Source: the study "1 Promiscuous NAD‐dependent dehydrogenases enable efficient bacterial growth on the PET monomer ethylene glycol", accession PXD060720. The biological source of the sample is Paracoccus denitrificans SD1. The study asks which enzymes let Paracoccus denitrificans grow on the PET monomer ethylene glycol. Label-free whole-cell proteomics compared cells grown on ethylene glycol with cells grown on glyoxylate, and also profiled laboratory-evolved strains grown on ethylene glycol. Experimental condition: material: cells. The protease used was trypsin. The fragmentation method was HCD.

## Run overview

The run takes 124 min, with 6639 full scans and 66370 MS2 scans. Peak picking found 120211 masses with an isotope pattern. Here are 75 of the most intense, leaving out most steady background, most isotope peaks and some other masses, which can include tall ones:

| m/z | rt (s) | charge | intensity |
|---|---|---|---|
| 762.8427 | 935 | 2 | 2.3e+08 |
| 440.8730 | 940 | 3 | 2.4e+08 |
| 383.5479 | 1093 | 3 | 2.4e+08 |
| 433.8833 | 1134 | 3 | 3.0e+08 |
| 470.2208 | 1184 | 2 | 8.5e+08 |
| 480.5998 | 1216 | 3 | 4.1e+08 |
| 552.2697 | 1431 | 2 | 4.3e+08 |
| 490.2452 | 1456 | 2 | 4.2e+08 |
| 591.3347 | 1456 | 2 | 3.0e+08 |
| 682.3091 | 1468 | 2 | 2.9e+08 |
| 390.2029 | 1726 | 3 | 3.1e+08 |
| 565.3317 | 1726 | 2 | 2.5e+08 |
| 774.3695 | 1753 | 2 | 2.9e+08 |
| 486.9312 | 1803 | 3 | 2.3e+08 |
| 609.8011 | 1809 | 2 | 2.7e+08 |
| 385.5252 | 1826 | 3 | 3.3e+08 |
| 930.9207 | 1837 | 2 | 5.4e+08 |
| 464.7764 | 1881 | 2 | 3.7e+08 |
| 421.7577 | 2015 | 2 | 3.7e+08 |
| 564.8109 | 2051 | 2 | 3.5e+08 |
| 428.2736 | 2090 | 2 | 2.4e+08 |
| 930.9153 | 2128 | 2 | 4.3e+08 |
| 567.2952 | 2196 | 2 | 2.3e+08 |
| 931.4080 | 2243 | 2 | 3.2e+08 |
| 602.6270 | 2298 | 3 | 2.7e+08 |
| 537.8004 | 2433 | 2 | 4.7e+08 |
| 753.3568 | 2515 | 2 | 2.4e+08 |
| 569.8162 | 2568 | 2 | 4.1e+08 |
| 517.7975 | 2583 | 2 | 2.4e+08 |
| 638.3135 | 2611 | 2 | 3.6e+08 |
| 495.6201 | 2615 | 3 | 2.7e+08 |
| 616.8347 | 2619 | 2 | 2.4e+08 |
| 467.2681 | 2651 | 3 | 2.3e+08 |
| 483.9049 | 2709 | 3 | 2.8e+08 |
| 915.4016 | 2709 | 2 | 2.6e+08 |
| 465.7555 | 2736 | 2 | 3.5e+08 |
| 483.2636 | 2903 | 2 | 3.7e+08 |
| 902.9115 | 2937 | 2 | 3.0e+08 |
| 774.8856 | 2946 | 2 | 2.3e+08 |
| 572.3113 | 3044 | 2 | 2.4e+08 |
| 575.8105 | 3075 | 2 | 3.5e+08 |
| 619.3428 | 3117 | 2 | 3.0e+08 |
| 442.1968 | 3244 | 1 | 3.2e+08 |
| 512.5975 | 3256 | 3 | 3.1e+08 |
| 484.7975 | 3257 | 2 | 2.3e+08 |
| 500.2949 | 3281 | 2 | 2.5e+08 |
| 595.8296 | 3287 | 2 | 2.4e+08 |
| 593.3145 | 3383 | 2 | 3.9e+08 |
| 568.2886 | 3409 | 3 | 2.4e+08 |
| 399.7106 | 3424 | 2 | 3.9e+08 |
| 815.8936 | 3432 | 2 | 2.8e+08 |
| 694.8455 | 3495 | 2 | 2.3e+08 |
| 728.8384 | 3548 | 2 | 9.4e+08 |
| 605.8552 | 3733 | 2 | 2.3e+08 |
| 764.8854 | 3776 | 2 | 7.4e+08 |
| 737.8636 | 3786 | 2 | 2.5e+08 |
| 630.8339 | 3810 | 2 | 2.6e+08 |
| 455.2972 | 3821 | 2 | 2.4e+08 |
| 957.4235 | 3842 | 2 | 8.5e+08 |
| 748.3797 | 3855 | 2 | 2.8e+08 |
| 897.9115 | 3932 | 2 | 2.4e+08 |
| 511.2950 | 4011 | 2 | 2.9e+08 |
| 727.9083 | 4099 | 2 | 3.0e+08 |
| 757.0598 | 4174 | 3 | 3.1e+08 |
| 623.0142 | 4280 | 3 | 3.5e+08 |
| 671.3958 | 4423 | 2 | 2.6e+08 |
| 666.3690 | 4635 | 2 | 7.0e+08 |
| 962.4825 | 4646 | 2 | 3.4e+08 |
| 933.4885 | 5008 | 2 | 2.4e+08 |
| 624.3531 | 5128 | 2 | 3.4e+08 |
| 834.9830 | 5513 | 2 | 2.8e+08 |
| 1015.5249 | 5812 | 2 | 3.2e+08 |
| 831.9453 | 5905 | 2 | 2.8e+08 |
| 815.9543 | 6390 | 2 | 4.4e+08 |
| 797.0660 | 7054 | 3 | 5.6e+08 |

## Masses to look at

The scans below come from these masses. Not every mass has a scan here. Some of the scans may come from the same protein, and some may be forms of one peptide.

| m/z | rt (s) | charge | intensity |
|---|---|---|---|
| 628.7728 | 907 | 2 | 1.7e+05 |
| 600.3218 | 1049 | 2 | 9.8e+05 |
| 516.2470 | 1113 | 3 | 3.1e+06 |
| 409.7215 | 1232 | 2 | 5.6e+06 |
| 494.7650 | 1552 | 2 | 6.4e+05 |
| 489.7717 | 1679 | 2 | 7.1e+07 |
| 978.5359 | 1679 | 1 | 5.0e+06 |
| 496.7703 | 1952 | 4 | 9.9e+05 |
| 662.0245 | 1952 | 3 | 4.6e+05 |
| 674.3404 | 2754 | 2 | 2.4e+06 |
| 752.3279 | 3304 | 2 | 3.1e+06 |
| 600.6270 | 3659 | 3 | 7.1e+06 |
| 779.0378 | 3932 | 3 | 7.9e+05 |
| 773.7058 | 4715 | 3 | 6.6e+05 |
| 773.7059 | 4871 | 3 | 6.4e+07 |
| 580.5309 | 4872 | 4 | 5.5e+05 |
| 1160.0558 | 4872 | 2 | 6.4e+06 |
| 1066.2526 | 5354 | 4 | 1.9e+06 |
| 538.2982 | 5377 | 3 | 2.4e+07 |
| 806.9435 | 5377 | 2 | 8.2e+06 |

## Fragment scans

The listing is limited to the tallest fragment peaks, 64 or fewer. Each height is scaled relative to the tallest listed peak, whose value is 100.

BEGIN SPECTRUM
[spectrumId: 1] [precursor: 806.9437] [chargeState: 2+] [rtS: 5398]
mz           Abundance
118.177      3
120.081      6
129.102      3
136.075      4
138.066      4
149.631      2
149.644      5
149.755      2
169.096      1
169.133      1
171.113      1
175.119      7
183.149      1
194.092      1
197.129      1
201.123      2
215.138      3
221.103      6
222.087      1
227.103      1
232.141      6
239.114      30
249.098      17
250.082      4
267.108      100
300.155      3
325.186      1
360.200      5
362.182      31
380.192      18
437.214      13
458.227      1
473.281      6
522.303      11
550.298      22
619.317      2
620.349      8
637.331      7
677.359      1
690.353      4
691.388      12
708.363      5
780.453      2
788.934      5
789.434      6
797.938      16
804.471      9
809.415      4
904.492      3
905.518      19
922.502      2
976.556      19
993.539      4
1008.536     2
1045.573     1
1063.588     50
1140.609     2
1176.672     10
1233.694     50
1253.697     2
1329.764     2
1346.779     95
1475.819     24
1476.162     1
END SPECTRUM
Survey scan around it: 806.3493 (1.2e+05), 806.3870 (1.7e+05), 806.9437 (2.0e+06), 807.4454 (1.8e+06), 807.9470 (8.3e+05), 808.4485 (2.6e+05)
Marked peaks:
* 120.08 = imm F
* 171.11 = internal LG
* 175.12 = y1
* 197.13 = internal TL-H2O
* 201.12 = internal LS
* 215.14 = internal TL
* 232.14 = y2
* 239.11 = a2
* 249.10 = b2-H2O
* 267.11 = b2
* 300.16 = internal ELG
* 360.20 = y3
* 362.18 = b3-H2O
* 380.19 = b3
* 437.21 = b4
* 473.28 = y4
* 522.30 = a5
* 550.30 = b5
* 619.32 = b6-H2O
* 620.35 = y5
* 637.33 = b6
* 690.35 = b7-H2O
* 691.39 = y6
* 708.36 = b7
* 797.94 = parent-H2O^2
* 804.47 = y7
* 809.42 = b8
* 904.49 = b9-H2O
* 905.52 = y8
* 922.50 = b9
* 976.56 = y9
* 993.54 = b10
* 1045.57 = y10-H2O
* 1063.59 = y10
* 1140.61 = b11
* 1176.67 = y11
* 1233.69 = y12
* 1253.70 = b12
* 1346.78 = y13
* 1475.82 = y14
Possible peptides:
* HELGLSATLAFLQGR (confidence 0.99)

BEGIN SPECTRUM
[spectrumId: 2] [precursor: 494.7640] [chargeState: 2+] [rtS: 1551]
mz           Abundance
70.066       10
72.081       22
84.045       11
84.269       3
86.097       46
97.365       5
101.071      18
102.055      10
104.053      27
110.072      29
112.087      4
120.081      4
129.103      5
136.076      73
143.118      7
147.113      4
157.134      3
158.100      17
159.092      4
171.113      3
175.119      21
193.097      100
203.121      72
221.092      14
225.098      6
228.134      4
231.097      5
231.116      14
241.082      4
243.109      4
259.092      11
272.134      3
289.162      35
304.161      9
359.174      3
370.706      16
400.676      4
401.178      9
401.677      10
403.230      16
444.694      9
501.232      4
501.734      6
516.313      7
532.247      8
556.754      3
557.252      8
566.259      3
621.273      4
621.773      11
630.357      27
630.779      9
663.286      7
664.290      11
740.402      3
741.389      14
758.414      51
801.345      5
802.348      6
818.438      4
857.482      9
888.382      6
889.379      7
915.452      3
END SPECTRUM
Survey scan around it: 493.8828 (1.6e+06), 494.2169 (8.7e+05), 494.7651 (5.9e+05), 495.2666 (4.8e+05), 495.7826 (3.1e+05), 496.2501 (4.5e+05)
Marked peaks:
* 72.08 = imm V
* 84.05 = imm E-H2O
* 86.10 = imm L/I
* 101.07 = imm Q
* 102.06 = imm E
* 104.05 = imm M
* 112.09 = imm R-NH3
* 175.12 = y1
* 203.12 = a2
* 228.13 = internal VQ
* 231.12 = b2
* 243.11 = internal QN
* 304.16 = y2
* 359.17 = b3
* 370.71 = y6-H2O^2
* 403.23 = y3
* 516.31 = y4
* 630.36 = y5
* 740.40 = y6-H2O
* 741.39 = y6-NH3
* 758.41 = y6
* 857.48 = y7
Possible peptides:
* MVQNIVER (confidence 0.99)

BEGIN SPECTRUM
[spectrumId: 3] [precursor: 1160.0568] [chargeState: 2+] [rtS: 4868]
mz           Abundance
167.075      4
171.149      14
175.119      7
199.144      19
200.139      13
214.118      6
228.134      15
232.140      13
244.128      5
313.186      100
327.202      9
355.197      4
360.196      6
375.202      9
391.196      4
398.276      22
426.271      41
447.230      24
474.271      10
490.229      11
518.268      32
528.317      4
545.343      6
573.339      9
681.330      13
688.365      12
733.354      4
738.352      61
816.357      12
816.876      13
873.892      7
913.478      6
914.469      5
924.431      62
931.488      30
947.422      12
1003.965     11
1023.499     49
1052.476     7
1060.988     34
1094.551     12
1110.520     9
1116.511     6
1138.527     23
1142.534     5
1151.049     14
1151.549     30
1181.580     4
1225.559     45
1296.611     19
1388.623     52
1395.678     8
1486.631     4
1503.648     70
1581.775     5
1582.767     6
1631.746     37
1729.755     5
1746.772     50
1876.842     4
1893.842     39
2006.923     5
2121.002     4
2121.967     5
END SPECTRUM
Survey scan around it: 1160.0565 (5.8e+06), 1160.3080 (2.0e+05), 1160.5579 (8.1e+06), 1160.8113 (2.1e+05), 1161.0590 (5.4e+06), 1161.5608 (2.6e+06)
Marked peaks:
* 171.15 = a2
* 175.12 = y1
* 199.14 = b2
* 200.14 = internal NL-CO
* 214.12 = internal VN
* 228.13 = internal NL
* 232.14 = y2
* 244.13 = internal DK
* 313.19 = b3
* 327.20 = internal VNL
* 360.20 = y3
* 375.20 = internal NLF
* 391.20 = internal FDK
* 398.28 = a4
* 426.27 = b4
* 447.23 = y4
* 474.27 = internal VNLF
* 490.23 = internal NLFD
* 518.27 = y5
* 545.34 = a5
* 573.34 = b5
* 681.33 = y6
* 688.37 = b6
* 738.35 = y7
* 873.89 = y15^2
* 913.48 = b8-H2O
* 914.47 = b8-NH3
* 924.43 = y8
* 931.49 = b8
* 947.42 = y16^2
* 1003.97 = y17^2
* 1023.50 = y9
* 1052.48 = y18-NH3^2
* 1060.99 = y18^2
* 1094.55 = b9
* 1110.52 = y19^2
* 1138.53 = y10
* 1151.05 = parent-H2O^2
* 1151.55 = parent-NH3^2
* 1181.58 = b10
* 1225.56 = y11
* 1296.61 = b11
* 1388.62 = y12
* 1395.68 = b12
* 1486.63 = y13-NH3
* 1503.65 = y13
* 1631.75 = y14
* 1729.76 = y15-NH3
* 1746.77 = y15
* 1893.84 = y16
* 2006.92 = y17
Possible peptides:
* VVNLFDKDYSDVWGYASQGR (confidence 0.99)

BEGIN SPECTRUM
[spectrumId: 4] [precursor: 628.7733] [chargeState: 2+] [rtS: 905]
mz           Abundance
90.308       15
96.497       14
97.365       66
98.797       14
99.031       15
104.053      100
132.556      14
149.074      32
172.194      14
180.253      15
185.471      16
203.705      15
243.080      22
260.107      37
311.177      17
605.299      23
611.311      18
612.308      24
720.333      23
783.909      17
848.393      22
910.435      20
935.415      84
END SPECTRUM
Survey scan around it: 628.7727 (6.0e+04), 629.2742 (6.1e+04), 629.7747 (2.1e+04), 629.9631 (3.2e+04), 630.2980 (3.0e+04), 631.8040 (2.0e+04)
Marked peaks: no ion series assigned
Possible peptides: no confident match

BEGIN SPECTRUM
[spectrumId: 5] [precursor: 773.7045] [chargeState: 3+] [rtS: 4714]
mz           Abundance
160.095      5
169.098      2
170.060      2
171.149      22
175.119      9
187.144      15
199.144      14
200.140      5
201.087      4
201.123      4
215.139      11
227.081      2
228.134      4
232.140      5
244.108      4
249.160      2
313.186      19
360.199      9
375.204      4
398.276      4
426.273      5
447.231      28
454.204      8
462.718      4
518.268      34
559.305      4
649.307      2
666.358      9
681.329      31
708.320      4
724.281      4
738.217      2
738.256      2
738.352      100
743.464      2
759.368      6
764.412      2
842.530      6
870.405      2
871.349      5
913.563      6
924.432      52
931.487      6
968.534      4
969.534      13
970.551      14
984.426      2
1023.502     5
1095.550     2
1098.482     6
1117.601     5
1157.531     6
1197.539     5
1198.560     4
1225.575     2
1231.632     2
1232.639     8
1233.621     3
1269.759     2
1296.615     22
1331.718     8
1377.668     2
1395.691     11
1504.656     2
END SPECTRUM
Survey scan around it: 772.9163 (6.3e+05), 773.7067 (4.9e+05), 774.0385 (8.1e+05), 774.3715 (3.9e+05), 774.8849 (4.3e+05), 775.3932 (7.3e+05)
Same neutral mass as scan 3, at another charge, but 3 min earlier. Recurring here: scan 3's y2, y3, y4, y5, y6, y7, y8 and y9.
Marked peaks:
* 171.15 = a2
* 175.12 = y1
* 199.14 = b2
* 200.14 = internal NL-CO
* 228.13 = internal NL
* 232.14 = y2
* 244.11 = internal WG
* 313.19 = b3
* 360.20 = y3
* 375.20 = internal NLF
* 398.28 = a4
* 426.27 = b4
* 447.23 = y4
* 454.20 = y8-NH3^2
* 462.72 = y8^2
* 518.27 = y5
* 681.33 = y6
* 738.35 = y7
* 924.43 = y8
* 931.49 = b8
* 1023.50 = y9
* 1296.62 = b11
* 1377.67 = b12-H2O
* 1395.69 = b12
Possible peptides:
* VVNLFDKDYSDVWGYASQGR (confidence 0.99)

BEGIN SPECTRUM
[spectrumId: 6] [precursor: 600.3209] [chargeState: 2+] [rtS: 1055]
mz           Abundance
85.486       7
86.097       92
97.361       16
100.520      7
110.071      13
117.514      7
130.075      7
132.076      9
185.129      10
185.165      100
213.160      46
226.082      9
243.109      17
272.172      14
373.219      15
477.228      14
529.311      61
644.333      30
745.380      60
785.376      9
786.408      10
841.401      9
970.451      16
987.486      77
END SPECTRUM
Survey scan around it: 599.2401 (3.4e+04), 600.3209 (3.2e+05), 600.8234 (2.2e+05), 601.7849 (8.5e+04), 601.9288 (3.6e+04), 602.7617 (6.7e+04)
Marked peaks: no ion series assigned
Possible peptides: no peptide assigned

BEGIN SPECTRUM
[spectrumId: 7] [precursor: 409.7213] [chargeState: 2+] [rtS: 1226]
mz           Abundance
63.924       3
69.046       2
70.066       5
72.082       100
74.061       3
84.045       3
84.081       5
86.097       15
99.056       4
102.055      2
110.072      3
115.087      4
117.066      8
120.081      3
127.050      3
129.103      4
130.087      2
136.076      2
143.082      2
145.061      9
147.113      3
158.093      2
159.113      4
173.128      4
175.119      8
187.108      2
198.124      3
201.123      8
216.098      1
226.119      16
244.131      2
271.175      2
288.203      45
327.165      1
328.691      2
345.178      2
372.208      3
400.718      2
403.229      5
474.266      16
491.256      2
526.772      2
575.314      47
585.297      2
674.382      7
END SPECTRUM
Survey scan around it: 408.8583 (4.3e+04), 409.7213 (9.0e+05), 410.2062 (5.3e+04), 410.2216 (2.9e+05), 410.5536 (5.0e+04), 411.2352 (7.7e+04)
Marked peaks:
* 72.08 = imm V
* 74.06 = imm T
* 86.10 = imm L/I
* 117.07 = a2
* 127.05 = b2-H2O
* 145.06 = b2
* 158.09 = y1-NH3
* 159.11 = internal SV-CO
* 173.13 = internal VT-CO
* 175.12 = y1
* 187.11 = internal SV
* 201.12 = internal VT
* 226.12 = b3-H2O
* 244.13 = b3
* 271.18 = y2-NH3
* 288.20 = y2
* 327.17 = b4-H2O
* 328.69 = y6-H2O^2
* 345.18 = b4
* 372.21 = y7-H2O^2
* 400.72 = parent-H2O^2
* 403.23 = y3
* 474.27 = y4
* 575.31 = y5
* 674.38 = y6
Possible peptides:
* GSVTADLR (confidence 0.99)

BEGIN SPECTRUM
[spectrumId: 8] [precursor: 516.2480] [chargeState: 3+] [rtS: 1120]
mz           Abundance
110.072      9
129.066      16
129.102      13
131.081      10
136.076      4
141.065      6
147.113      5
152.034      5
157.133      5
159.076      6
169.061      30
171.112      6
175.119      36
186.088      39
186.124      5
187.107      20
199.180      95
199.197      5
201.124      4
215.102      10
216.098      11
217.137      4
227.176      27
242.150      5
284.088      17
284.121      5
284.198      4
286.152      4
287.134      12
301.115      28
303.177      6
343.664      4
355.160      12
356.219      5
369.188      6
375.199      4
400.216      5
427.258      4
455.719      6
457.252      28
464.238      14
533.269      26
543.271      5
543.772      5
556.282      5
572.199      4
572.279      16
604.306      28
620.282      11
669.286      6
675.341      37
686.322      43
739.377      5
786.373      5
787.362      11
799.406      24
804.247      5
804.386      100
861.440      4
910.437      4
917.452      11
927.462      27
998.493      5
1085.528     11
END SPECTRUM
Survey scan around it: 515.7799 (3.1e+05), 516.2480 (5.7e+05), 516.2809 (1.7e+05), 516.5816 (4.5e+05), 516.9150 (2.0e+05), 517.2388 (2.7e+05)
Marked peaks: no ion series assigned
Possible peptides: unidentified

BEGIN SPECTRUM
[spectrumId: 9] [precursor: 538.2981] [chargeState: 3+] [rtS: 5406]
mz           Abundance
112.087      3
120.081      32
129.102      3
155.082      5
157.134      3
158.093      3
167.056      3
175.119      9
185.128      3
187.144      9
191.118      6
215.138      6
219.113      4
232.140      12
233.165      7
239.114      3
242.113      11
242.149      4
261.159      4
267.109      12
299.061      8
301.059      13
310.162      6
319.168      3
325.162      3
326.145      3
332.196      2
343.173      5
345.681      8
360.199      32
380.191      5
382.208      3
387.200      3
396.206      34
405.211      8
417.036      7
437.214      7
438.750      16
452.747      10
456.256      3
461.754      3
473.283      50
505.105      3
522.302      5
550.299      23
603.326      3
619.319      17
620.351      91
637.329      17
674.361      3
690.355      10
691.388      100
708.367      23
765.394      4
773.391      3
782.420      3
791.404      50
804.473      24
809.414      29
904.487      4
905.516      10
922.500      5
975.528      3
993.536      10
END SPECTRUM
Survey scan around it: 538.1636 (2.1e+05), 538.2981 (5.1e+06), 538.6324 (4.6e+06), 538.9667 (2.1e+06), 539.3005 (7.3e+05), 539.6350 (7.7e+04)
The same neutral mass as scan 1, in a different charge state and at about the same time. Shared peaks include that scan's y1, y2, y3, y4, y5, y6, y7 and y8.
Marked peaks:
* 112.09 = imm R-NH3
* 120.08 = imm F
* 157.13 = internal LA-CO
* 158.09 = y1-NH3
* 175.12 = y1
* 185.13 = internal LA
* 187.14 = internal TL-CO
* 215.14 = internal TL
* 219.11 = b4^2
* 232.14 = y2
* 233.17 = internal FL-CO
* 239.11 = a2
* 242.15 = internal LQ
* 261.16 = internal FL
* 267.11 = b2
* 310.16 = b6-H2O^2
* 319.17 = b6^2
* 332.20 = internal LAF
* 343.17 = y3-NH3
* 345.68 = b7-H2O^2
* 360.20 = y3
* 380.19 = b3
* 396.21 = b8-H2O^2
* 405.21 = b8^2
* 437.21 = b4
* 452.75 = b9-H2O^2
* 456.26 = y4-NH3
* 461.75 = b9^2
* 473.28 = y4
* 522.30 = a5
* 550.30 = b5
* 603.33 = y5-NH3
* 619.32 = b6-H2O
* 620.35 = y5
* 637.33 = b6
* 674.36 = y6-NH3
* 690.36 = b7-H2O
* 691.39 = y6
* 708.37 = b7
* 791.40 = b8-H2O
* 804.47 = y7
* 809.41 = b8
* 904.49 = b9-H2O
* 905.52 = y8
* 922.50 = b9
* 975.53 = b10-H2O
* 993.54 = b10
Possible peptides:
* HELGLSATLAFLQGR (confidence 0.99)

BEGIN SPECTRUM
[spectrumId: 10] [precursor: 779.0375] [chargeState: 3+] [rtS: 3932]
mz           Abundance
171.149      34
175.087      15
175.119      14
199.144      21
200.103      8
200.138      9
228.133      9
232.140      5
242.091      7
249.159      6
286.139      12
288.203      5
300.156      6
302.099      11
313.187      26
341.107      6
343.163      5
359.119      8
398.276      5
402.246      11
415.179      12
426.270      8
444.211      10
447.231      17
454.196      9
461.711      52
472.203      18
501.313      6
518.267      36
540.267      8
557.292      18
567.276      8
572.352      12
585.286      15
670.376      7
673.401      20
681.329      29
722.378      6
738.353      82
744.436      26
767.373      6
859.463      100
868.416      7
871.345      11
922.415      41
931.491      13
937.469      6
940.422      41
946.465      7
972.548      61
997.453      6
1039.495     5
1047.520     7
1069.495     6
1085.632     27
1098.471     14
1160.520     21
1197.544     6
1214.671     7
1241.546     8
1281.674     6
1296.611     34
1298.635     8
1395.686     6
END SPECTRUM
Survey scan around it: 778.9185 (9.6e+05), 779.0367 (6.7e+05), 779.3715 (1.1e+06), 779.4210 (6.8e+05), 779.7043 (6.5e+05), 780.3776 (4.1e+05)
Against scan 3, the neutral mass is about 15.99 Da heavier. The peaks in common include that scan's b11, b12, y1, y2, y4, y5, y6 and y7. Shifted by that mass: scan 3's y8 to 940.42, y9 to 1039.50, y11 to 1241.55.
Marked peaks:
* 171.15 = a2
* 175.12 = y1
* 199.14 = b2
* 200.14 = internal NL-CO
* 228.13 = internal NL
* 232.14 = y2
* 313.19 = b3
* 398.28 = a4
* 426.27 = b4
* 447.23 = y4
* 461.71 = y8-H2O^2
* 518.27 = y5
* 681.33 = y6
* 738.35 = y7
* 922.42 = y8-H2O
* 931.49 = b8
* 940.42 = y8
* 1039.50 = y9
* 1241.55 = y11
* 1296.61 = b11
* 1395.69 = b12
Possible peptides:
* VVNLFDKDYSDVW(+15.99)GYASQGR (confidence 0.90)

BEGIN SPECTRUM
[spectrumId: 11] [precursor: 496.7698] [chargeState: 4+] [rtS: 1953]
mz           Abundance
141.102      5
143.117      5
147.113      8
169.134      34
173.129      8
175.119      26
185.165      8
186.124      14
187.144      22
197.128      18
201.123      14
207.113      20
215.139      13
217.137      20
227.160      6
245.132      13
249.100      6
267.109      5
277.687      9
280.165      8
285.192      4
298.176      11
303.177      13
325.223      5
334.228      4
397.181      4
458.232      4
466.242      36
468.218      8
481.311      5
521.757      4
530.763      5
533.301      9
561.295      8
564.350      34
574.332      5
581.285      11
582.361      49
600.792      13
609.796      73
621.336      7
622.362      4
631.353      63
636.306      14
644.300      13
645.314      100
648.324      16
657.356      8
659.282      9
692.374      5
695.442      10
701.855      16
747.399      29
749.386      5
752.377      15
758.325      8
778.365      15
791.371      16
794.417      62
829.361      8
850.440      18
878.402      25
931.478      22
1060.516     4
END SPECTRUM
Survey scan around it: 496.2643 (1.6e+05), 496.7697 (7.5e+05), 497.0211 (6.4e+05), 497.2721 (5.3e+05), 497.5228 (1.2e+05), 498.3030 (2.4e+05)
Marked peaks:
* 169.13 = internal PV-CO
* 173.13 = internal VT-CO
* 175.12 = y1
* 186.12 = internal GK
* 187.14 = internal TI-CO
* 197.13 = internal PV
* 201.12 = internal VT
* 215.14 = internal TI
* 249.10 = internal EH-H2O
* 267.11 = internal EH
* 280.17 = internal PVT-H2O
* 285.19 = b3
* 298.18 = internal PVT
* 303.18 = y2
* 325.22 = internal KPV
* 466.24 = y8^2
* 481.31 = b5
* 521.76 = y9-H2O^2
* 530.76 = y9^2
* 561.30 = b17^3
* 564.35 = b6-H2O
* 574.33 = y5
* 581.29 = y10^2
* 582.36 = b6
* 600.79 = y11-H2O^2
* 609.80 = y11^2
* 631.35 = y6
* 636.31 = y12-H2O^2
* 645.31 = y12^2
* 695.44 = b7
* 701.86 = y13^2
* 749.39 = b15^2
* 752.38 = y14^2
* 794.42 = y7
* 850.44 = y16^2
* 931.48 = y8
* 1060.52 = y9
Possible peptides:
* VGKPVTIAGTEHYGSAIQR (confidence 0.99)

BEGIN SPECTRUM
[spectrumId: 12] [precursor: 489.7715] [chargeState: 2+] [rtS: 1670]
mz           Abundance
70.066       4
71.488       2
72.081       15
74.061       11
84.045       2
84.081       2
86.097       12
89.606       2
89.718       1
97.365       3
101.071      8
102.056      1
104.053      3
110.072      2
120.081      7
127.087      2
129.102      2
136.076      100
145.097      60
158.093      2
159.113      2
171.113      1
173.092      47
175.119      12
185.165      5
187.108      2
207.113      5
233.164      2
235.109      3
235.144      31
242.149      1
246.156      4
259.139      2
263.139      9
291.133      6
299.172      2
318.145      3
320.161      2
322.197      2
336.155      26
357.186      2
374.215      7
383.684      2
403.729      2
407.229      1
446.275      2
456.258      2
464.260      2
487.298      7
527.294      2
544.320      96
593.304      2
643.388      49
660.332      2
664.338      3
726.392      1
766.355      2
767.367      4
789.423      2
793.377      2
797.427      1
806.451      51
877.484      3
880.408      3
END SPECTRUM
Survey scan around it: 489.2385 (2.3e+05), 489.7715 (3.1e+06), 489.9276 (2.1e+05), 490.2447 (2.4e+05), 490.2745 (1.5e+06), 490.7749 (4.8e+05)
Marked peaks:
* 72.08 = imm V
* 74.06 = a1
* 84.05 = imm Q-NH3
* 86.10 = imm L/I
* 101.07 = imm Q
* 136.08 = imm Y
* 145.10 = a2
* 158.09 = y1-NH3
* 171.11 = internal GL
* 173.09 = b2
* 175.12 = y1
* 207.11 = internal AY-CO
* 235.11 = internal AY
* 235.14 = internal YV-CO
* 242.15 = internal LQ
* 246.16 = y2
* 263.14 = internal YV
* 299.17 = internal GLQ
* 318.15 = b3-H2O
* 320.16 = internal YVG
* 322.20 = y6^2
* 336.16 = b3
* 357.19 = y3-NH3
* 374.22 = y3
* 403.73 = y7^2
* 487.30 = y4
* 527.29 = y5-NH3
* 544.32 = y5
* 643.39 = y6
* 789.42 = y7-NH3
* 806.45 = y7
* 877.48 = y8
Possible peptides:
* TAYVGLQAR (confidence 0.99)

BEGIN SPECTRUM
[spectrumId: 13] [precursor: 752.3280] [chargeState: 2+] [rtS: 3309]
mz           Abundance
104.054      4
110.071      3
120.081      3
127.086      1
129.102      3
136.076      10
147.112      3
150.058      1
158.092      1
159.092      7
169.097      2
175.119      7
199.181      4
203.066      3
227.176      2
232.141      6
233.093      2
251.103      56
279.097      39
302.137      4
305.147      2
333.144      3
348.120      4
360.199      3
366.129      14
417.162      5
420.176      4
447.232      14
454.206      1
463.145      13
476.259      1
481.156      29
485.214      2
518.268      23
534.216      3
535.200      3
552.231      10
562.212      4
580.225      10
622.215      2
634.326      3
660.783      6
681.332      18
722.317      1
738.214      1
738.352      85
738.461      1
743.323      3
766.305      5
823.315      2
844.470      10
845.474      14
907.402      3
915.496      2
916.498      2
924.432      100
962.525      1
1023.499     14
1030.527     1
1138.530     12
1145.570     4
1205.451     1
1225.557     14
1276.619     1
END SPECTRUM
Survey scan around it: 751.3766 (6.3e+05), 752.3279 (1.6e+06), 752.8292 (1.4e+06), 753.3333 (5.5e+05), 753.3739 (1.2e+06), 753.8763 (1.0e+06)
Relative to scan 5, the neutral mass is about 815.45 Da lighter. Recurring here: scan 5's y2, y3, y4, y5, y6, y7, y8 and y9. Moved by the same mass: scan 5's b11 to 481.16 (b4 here).
Marked peaks:
* 136.08 = imm Y
* 158.09 = y1-NH3
* 159.09 = imm W
* 175.12 = y1
* 203.07 = internal SD
* 232.14 = y2
* 251.10 = a2
* 279.10 = b2
* 302.14 = internal SDV
* 348.12 = b3-H2O
* 360.20 = y3
* 366.13 = b3
* 447.23 = y4
* 454.21 = y8-NH3^2
* 463.15 = b4-H2O
* 481.16 = b4
* 518.27 = y5
* 552.23 = a5
* 562.21 = b5-H2O
* 580.23 = b5
* 681.33 = y6
* 738.35 = y7
* 743.32 = parent-H2O^2
* 766.31 = b6
* 907.40 = y8-NH3
* 924.43 = y8
* 1023.50 = y9
* 1138.53 = y10
* 1225.56 = y11
Possible peptides:
* DYSDVWGYASQGR (confidence 0.99)

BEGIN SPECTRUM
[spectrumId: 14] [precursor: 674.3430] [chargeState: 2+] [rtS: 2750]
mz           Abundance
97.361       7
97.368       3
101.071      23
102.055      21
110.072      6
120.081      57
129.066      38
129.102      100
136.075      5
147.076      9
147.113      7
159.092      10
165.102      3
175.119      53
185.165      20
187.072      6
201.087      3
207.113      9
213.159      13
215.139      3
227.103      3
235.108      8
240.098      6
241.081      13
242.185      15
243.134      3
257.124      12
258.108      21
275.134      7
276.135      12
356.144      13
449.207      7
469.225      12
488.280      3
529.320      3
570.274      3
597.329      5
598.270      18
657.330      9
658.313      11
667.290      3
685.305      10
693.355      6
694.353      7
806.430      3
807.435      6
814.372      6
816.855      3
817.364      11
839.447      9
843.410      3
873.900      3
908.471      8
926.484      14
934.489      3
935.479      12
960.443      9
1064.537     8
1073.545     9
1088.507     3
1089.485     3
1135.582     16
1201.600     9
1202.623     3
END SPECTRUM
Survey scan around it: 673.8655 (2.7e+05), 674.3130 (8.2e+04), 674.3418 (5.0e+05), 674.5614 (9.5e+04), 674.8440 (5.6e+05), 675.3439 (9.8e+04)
Marked peaks: no ion series assigned
Possible peptides: no confident match

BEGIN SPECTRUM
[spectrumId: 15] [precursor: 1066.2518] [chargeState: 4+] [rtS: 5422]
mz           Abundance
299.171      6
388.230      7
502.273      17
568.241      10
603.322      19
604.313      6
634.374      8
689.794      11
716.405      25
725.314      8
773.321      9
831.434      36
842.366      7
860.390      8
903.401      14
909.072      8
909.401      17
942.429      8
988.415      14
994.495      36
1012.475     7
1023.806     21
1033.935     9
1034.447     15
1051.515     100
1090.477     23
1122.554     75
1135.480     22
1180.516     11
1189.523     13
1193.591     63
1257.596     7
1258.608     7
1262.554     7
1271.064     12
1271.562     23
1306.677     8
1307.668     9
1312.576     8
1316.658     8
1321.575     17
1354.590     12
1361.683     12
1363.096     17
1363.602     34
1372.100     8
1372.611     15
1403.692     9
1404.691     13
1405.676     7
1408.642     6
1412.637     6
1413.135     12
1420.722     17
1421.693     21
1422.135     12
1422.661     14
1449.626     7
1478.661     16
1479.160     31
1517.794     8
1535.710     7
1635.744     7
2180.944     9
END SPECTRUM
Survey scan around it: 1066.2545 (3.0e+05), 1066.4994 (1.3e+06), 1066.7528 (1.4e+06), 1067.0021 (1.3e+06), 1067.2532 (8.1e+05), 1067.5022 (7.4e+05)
Marked peaks:
* 299.17 = internal NLA
* 388.23 = y3
* 502.27 = y4
* 568.24 = b10^2
* 603.32 = y5
* 689.79 = b12^2
* 716.41 = y6
* 725.31 = b13^2
* 773.32 = b7
* 831.43 = y7
* 988.42 = b9
* 994.50 = y8
* 1023.81 = b27^3
* 1033.94 = b18^2
* 1051.52 = y9
* 1090.48 = b19^2
* 1122.55 = y10
* 1135.48 = b10
* 1180.52 = b21-H2O^2
* 1189.52 = b21^2
* 1193.59 = y11
* 1262.55 = b22-NH3^2
* 1271.06 = b22^2
* 1271.56 = b22^2 M+1
* 1306.68 = y12
* 1312.58 = b23-H2O^2
* 1316.66 = y24-H2O^2
* 1363.10 = b24-H2O^2
* 1363.60 = b24-NH3^2
* 1372.10 = b24^2
* 1372.61 = b24^2 M+1
* 1403.69 = y13-NH3
* 1404.69 = y13-NH3 M+1
* 1412.64 = b25-H2O^2
* 1413.14 = b25-NH3^2
* 1420.72 = y13
* 1449.63 = b13
* 1478.66 = b26^2
* 1479.16 = b26^2 M+1
Possible peptides:
* HVSGNYDSQFWGAYSTEHLPTYTTVNLAAGYDLTNNVR (confidence 0.99)

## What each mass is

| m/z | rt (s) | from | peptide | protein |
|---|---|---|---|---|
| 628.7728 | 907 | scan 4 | unassigned | - |
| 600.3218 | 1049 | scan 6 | unassigned | - |
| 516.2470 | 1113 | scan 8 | unassigned | - |
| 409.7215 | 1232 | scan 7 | GSVTADLR | TonB-dependent receptor (A1B1S5) |
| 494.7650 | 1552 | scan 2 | MVQNIVER | Sigma54 specific transcriptional regulator, Fis family (A1AYJ4) |
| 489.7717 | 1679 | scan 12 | TAYVGLQAR | TonB-dependent receptor (A1B1S5) |
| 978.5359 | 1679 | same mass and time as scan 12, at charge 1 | TAYVGLQAR | TonB-dependent receptor (A1B1S5) |
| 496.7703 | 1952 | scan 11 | VGKPVTIAGTEHYGSAIQR | Sigma54 specific transcriptional regulator, Fis family (A1AYJ4) |
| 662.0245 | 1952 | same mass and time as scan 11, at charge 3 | VGKPVTIAGTEHYGSAIQR | Sigma54 specific transcriptional regulator, Fis family (A1AYJ4) |
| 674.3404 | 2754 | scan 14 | unassigned | - |
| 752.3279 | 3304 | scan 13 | DYSDVWGYASQGR | TonB-dependent receptor (A1B1S5) |
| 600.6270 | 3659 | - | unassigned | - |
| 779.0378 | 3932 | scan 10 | VVNLFDKDYSDVW(+15.99)GYASQGR | TonB-dependent receptor (A1B1S5) |
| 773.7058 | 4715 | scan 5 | VVNLFDKDYSDVWGYASQGR | TonB-dependent receptor (A1B1S5) |
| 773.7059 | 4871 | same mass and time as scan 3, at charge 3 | VVNLFDKDYSDVWGYASQGR | TonB-dependent receptor (A1B1S5) |
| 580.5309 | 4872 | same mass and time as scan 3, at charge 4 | VVNLFDKDYSDVWGYASQGR | TonB-dependent receptor (A1B1S5) |
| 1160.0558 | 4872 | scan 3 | VVNLFDKDYSDVWGYASQGR | TonB-dependent receptor (A1B1S5) |
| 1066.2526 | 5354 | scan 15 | HVSGNYDSQFWGAYSTEHLPTYTTVNLAAGYDLTNNVR | TonB-dependent receptor (A1B1S5) |
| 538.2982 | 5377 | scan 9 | HELGLSATLAFLQGR | TonB-dependent receptor (A1B1S5) |
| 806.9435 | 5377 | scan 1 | HELGLSATLAFLQGR | TonB-dependent receptor (A1B1S5) |

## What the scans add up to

- Scans 1, 3, 5, 7, 9, 10, 12, 13 and 15: 6 peptides of TonB-dependent receptor (Pden_1368, A1B1S5). These scans cover residues 533-593 and 598-626 of its 627 residues.
- Scans 2 and 11: 2 peptides of Sigma54 specific transcriptional regulator, Fis family (Pden_0224, A1AYJ4). These scans cover residues 145-163 and 197-204 of its 617 residues.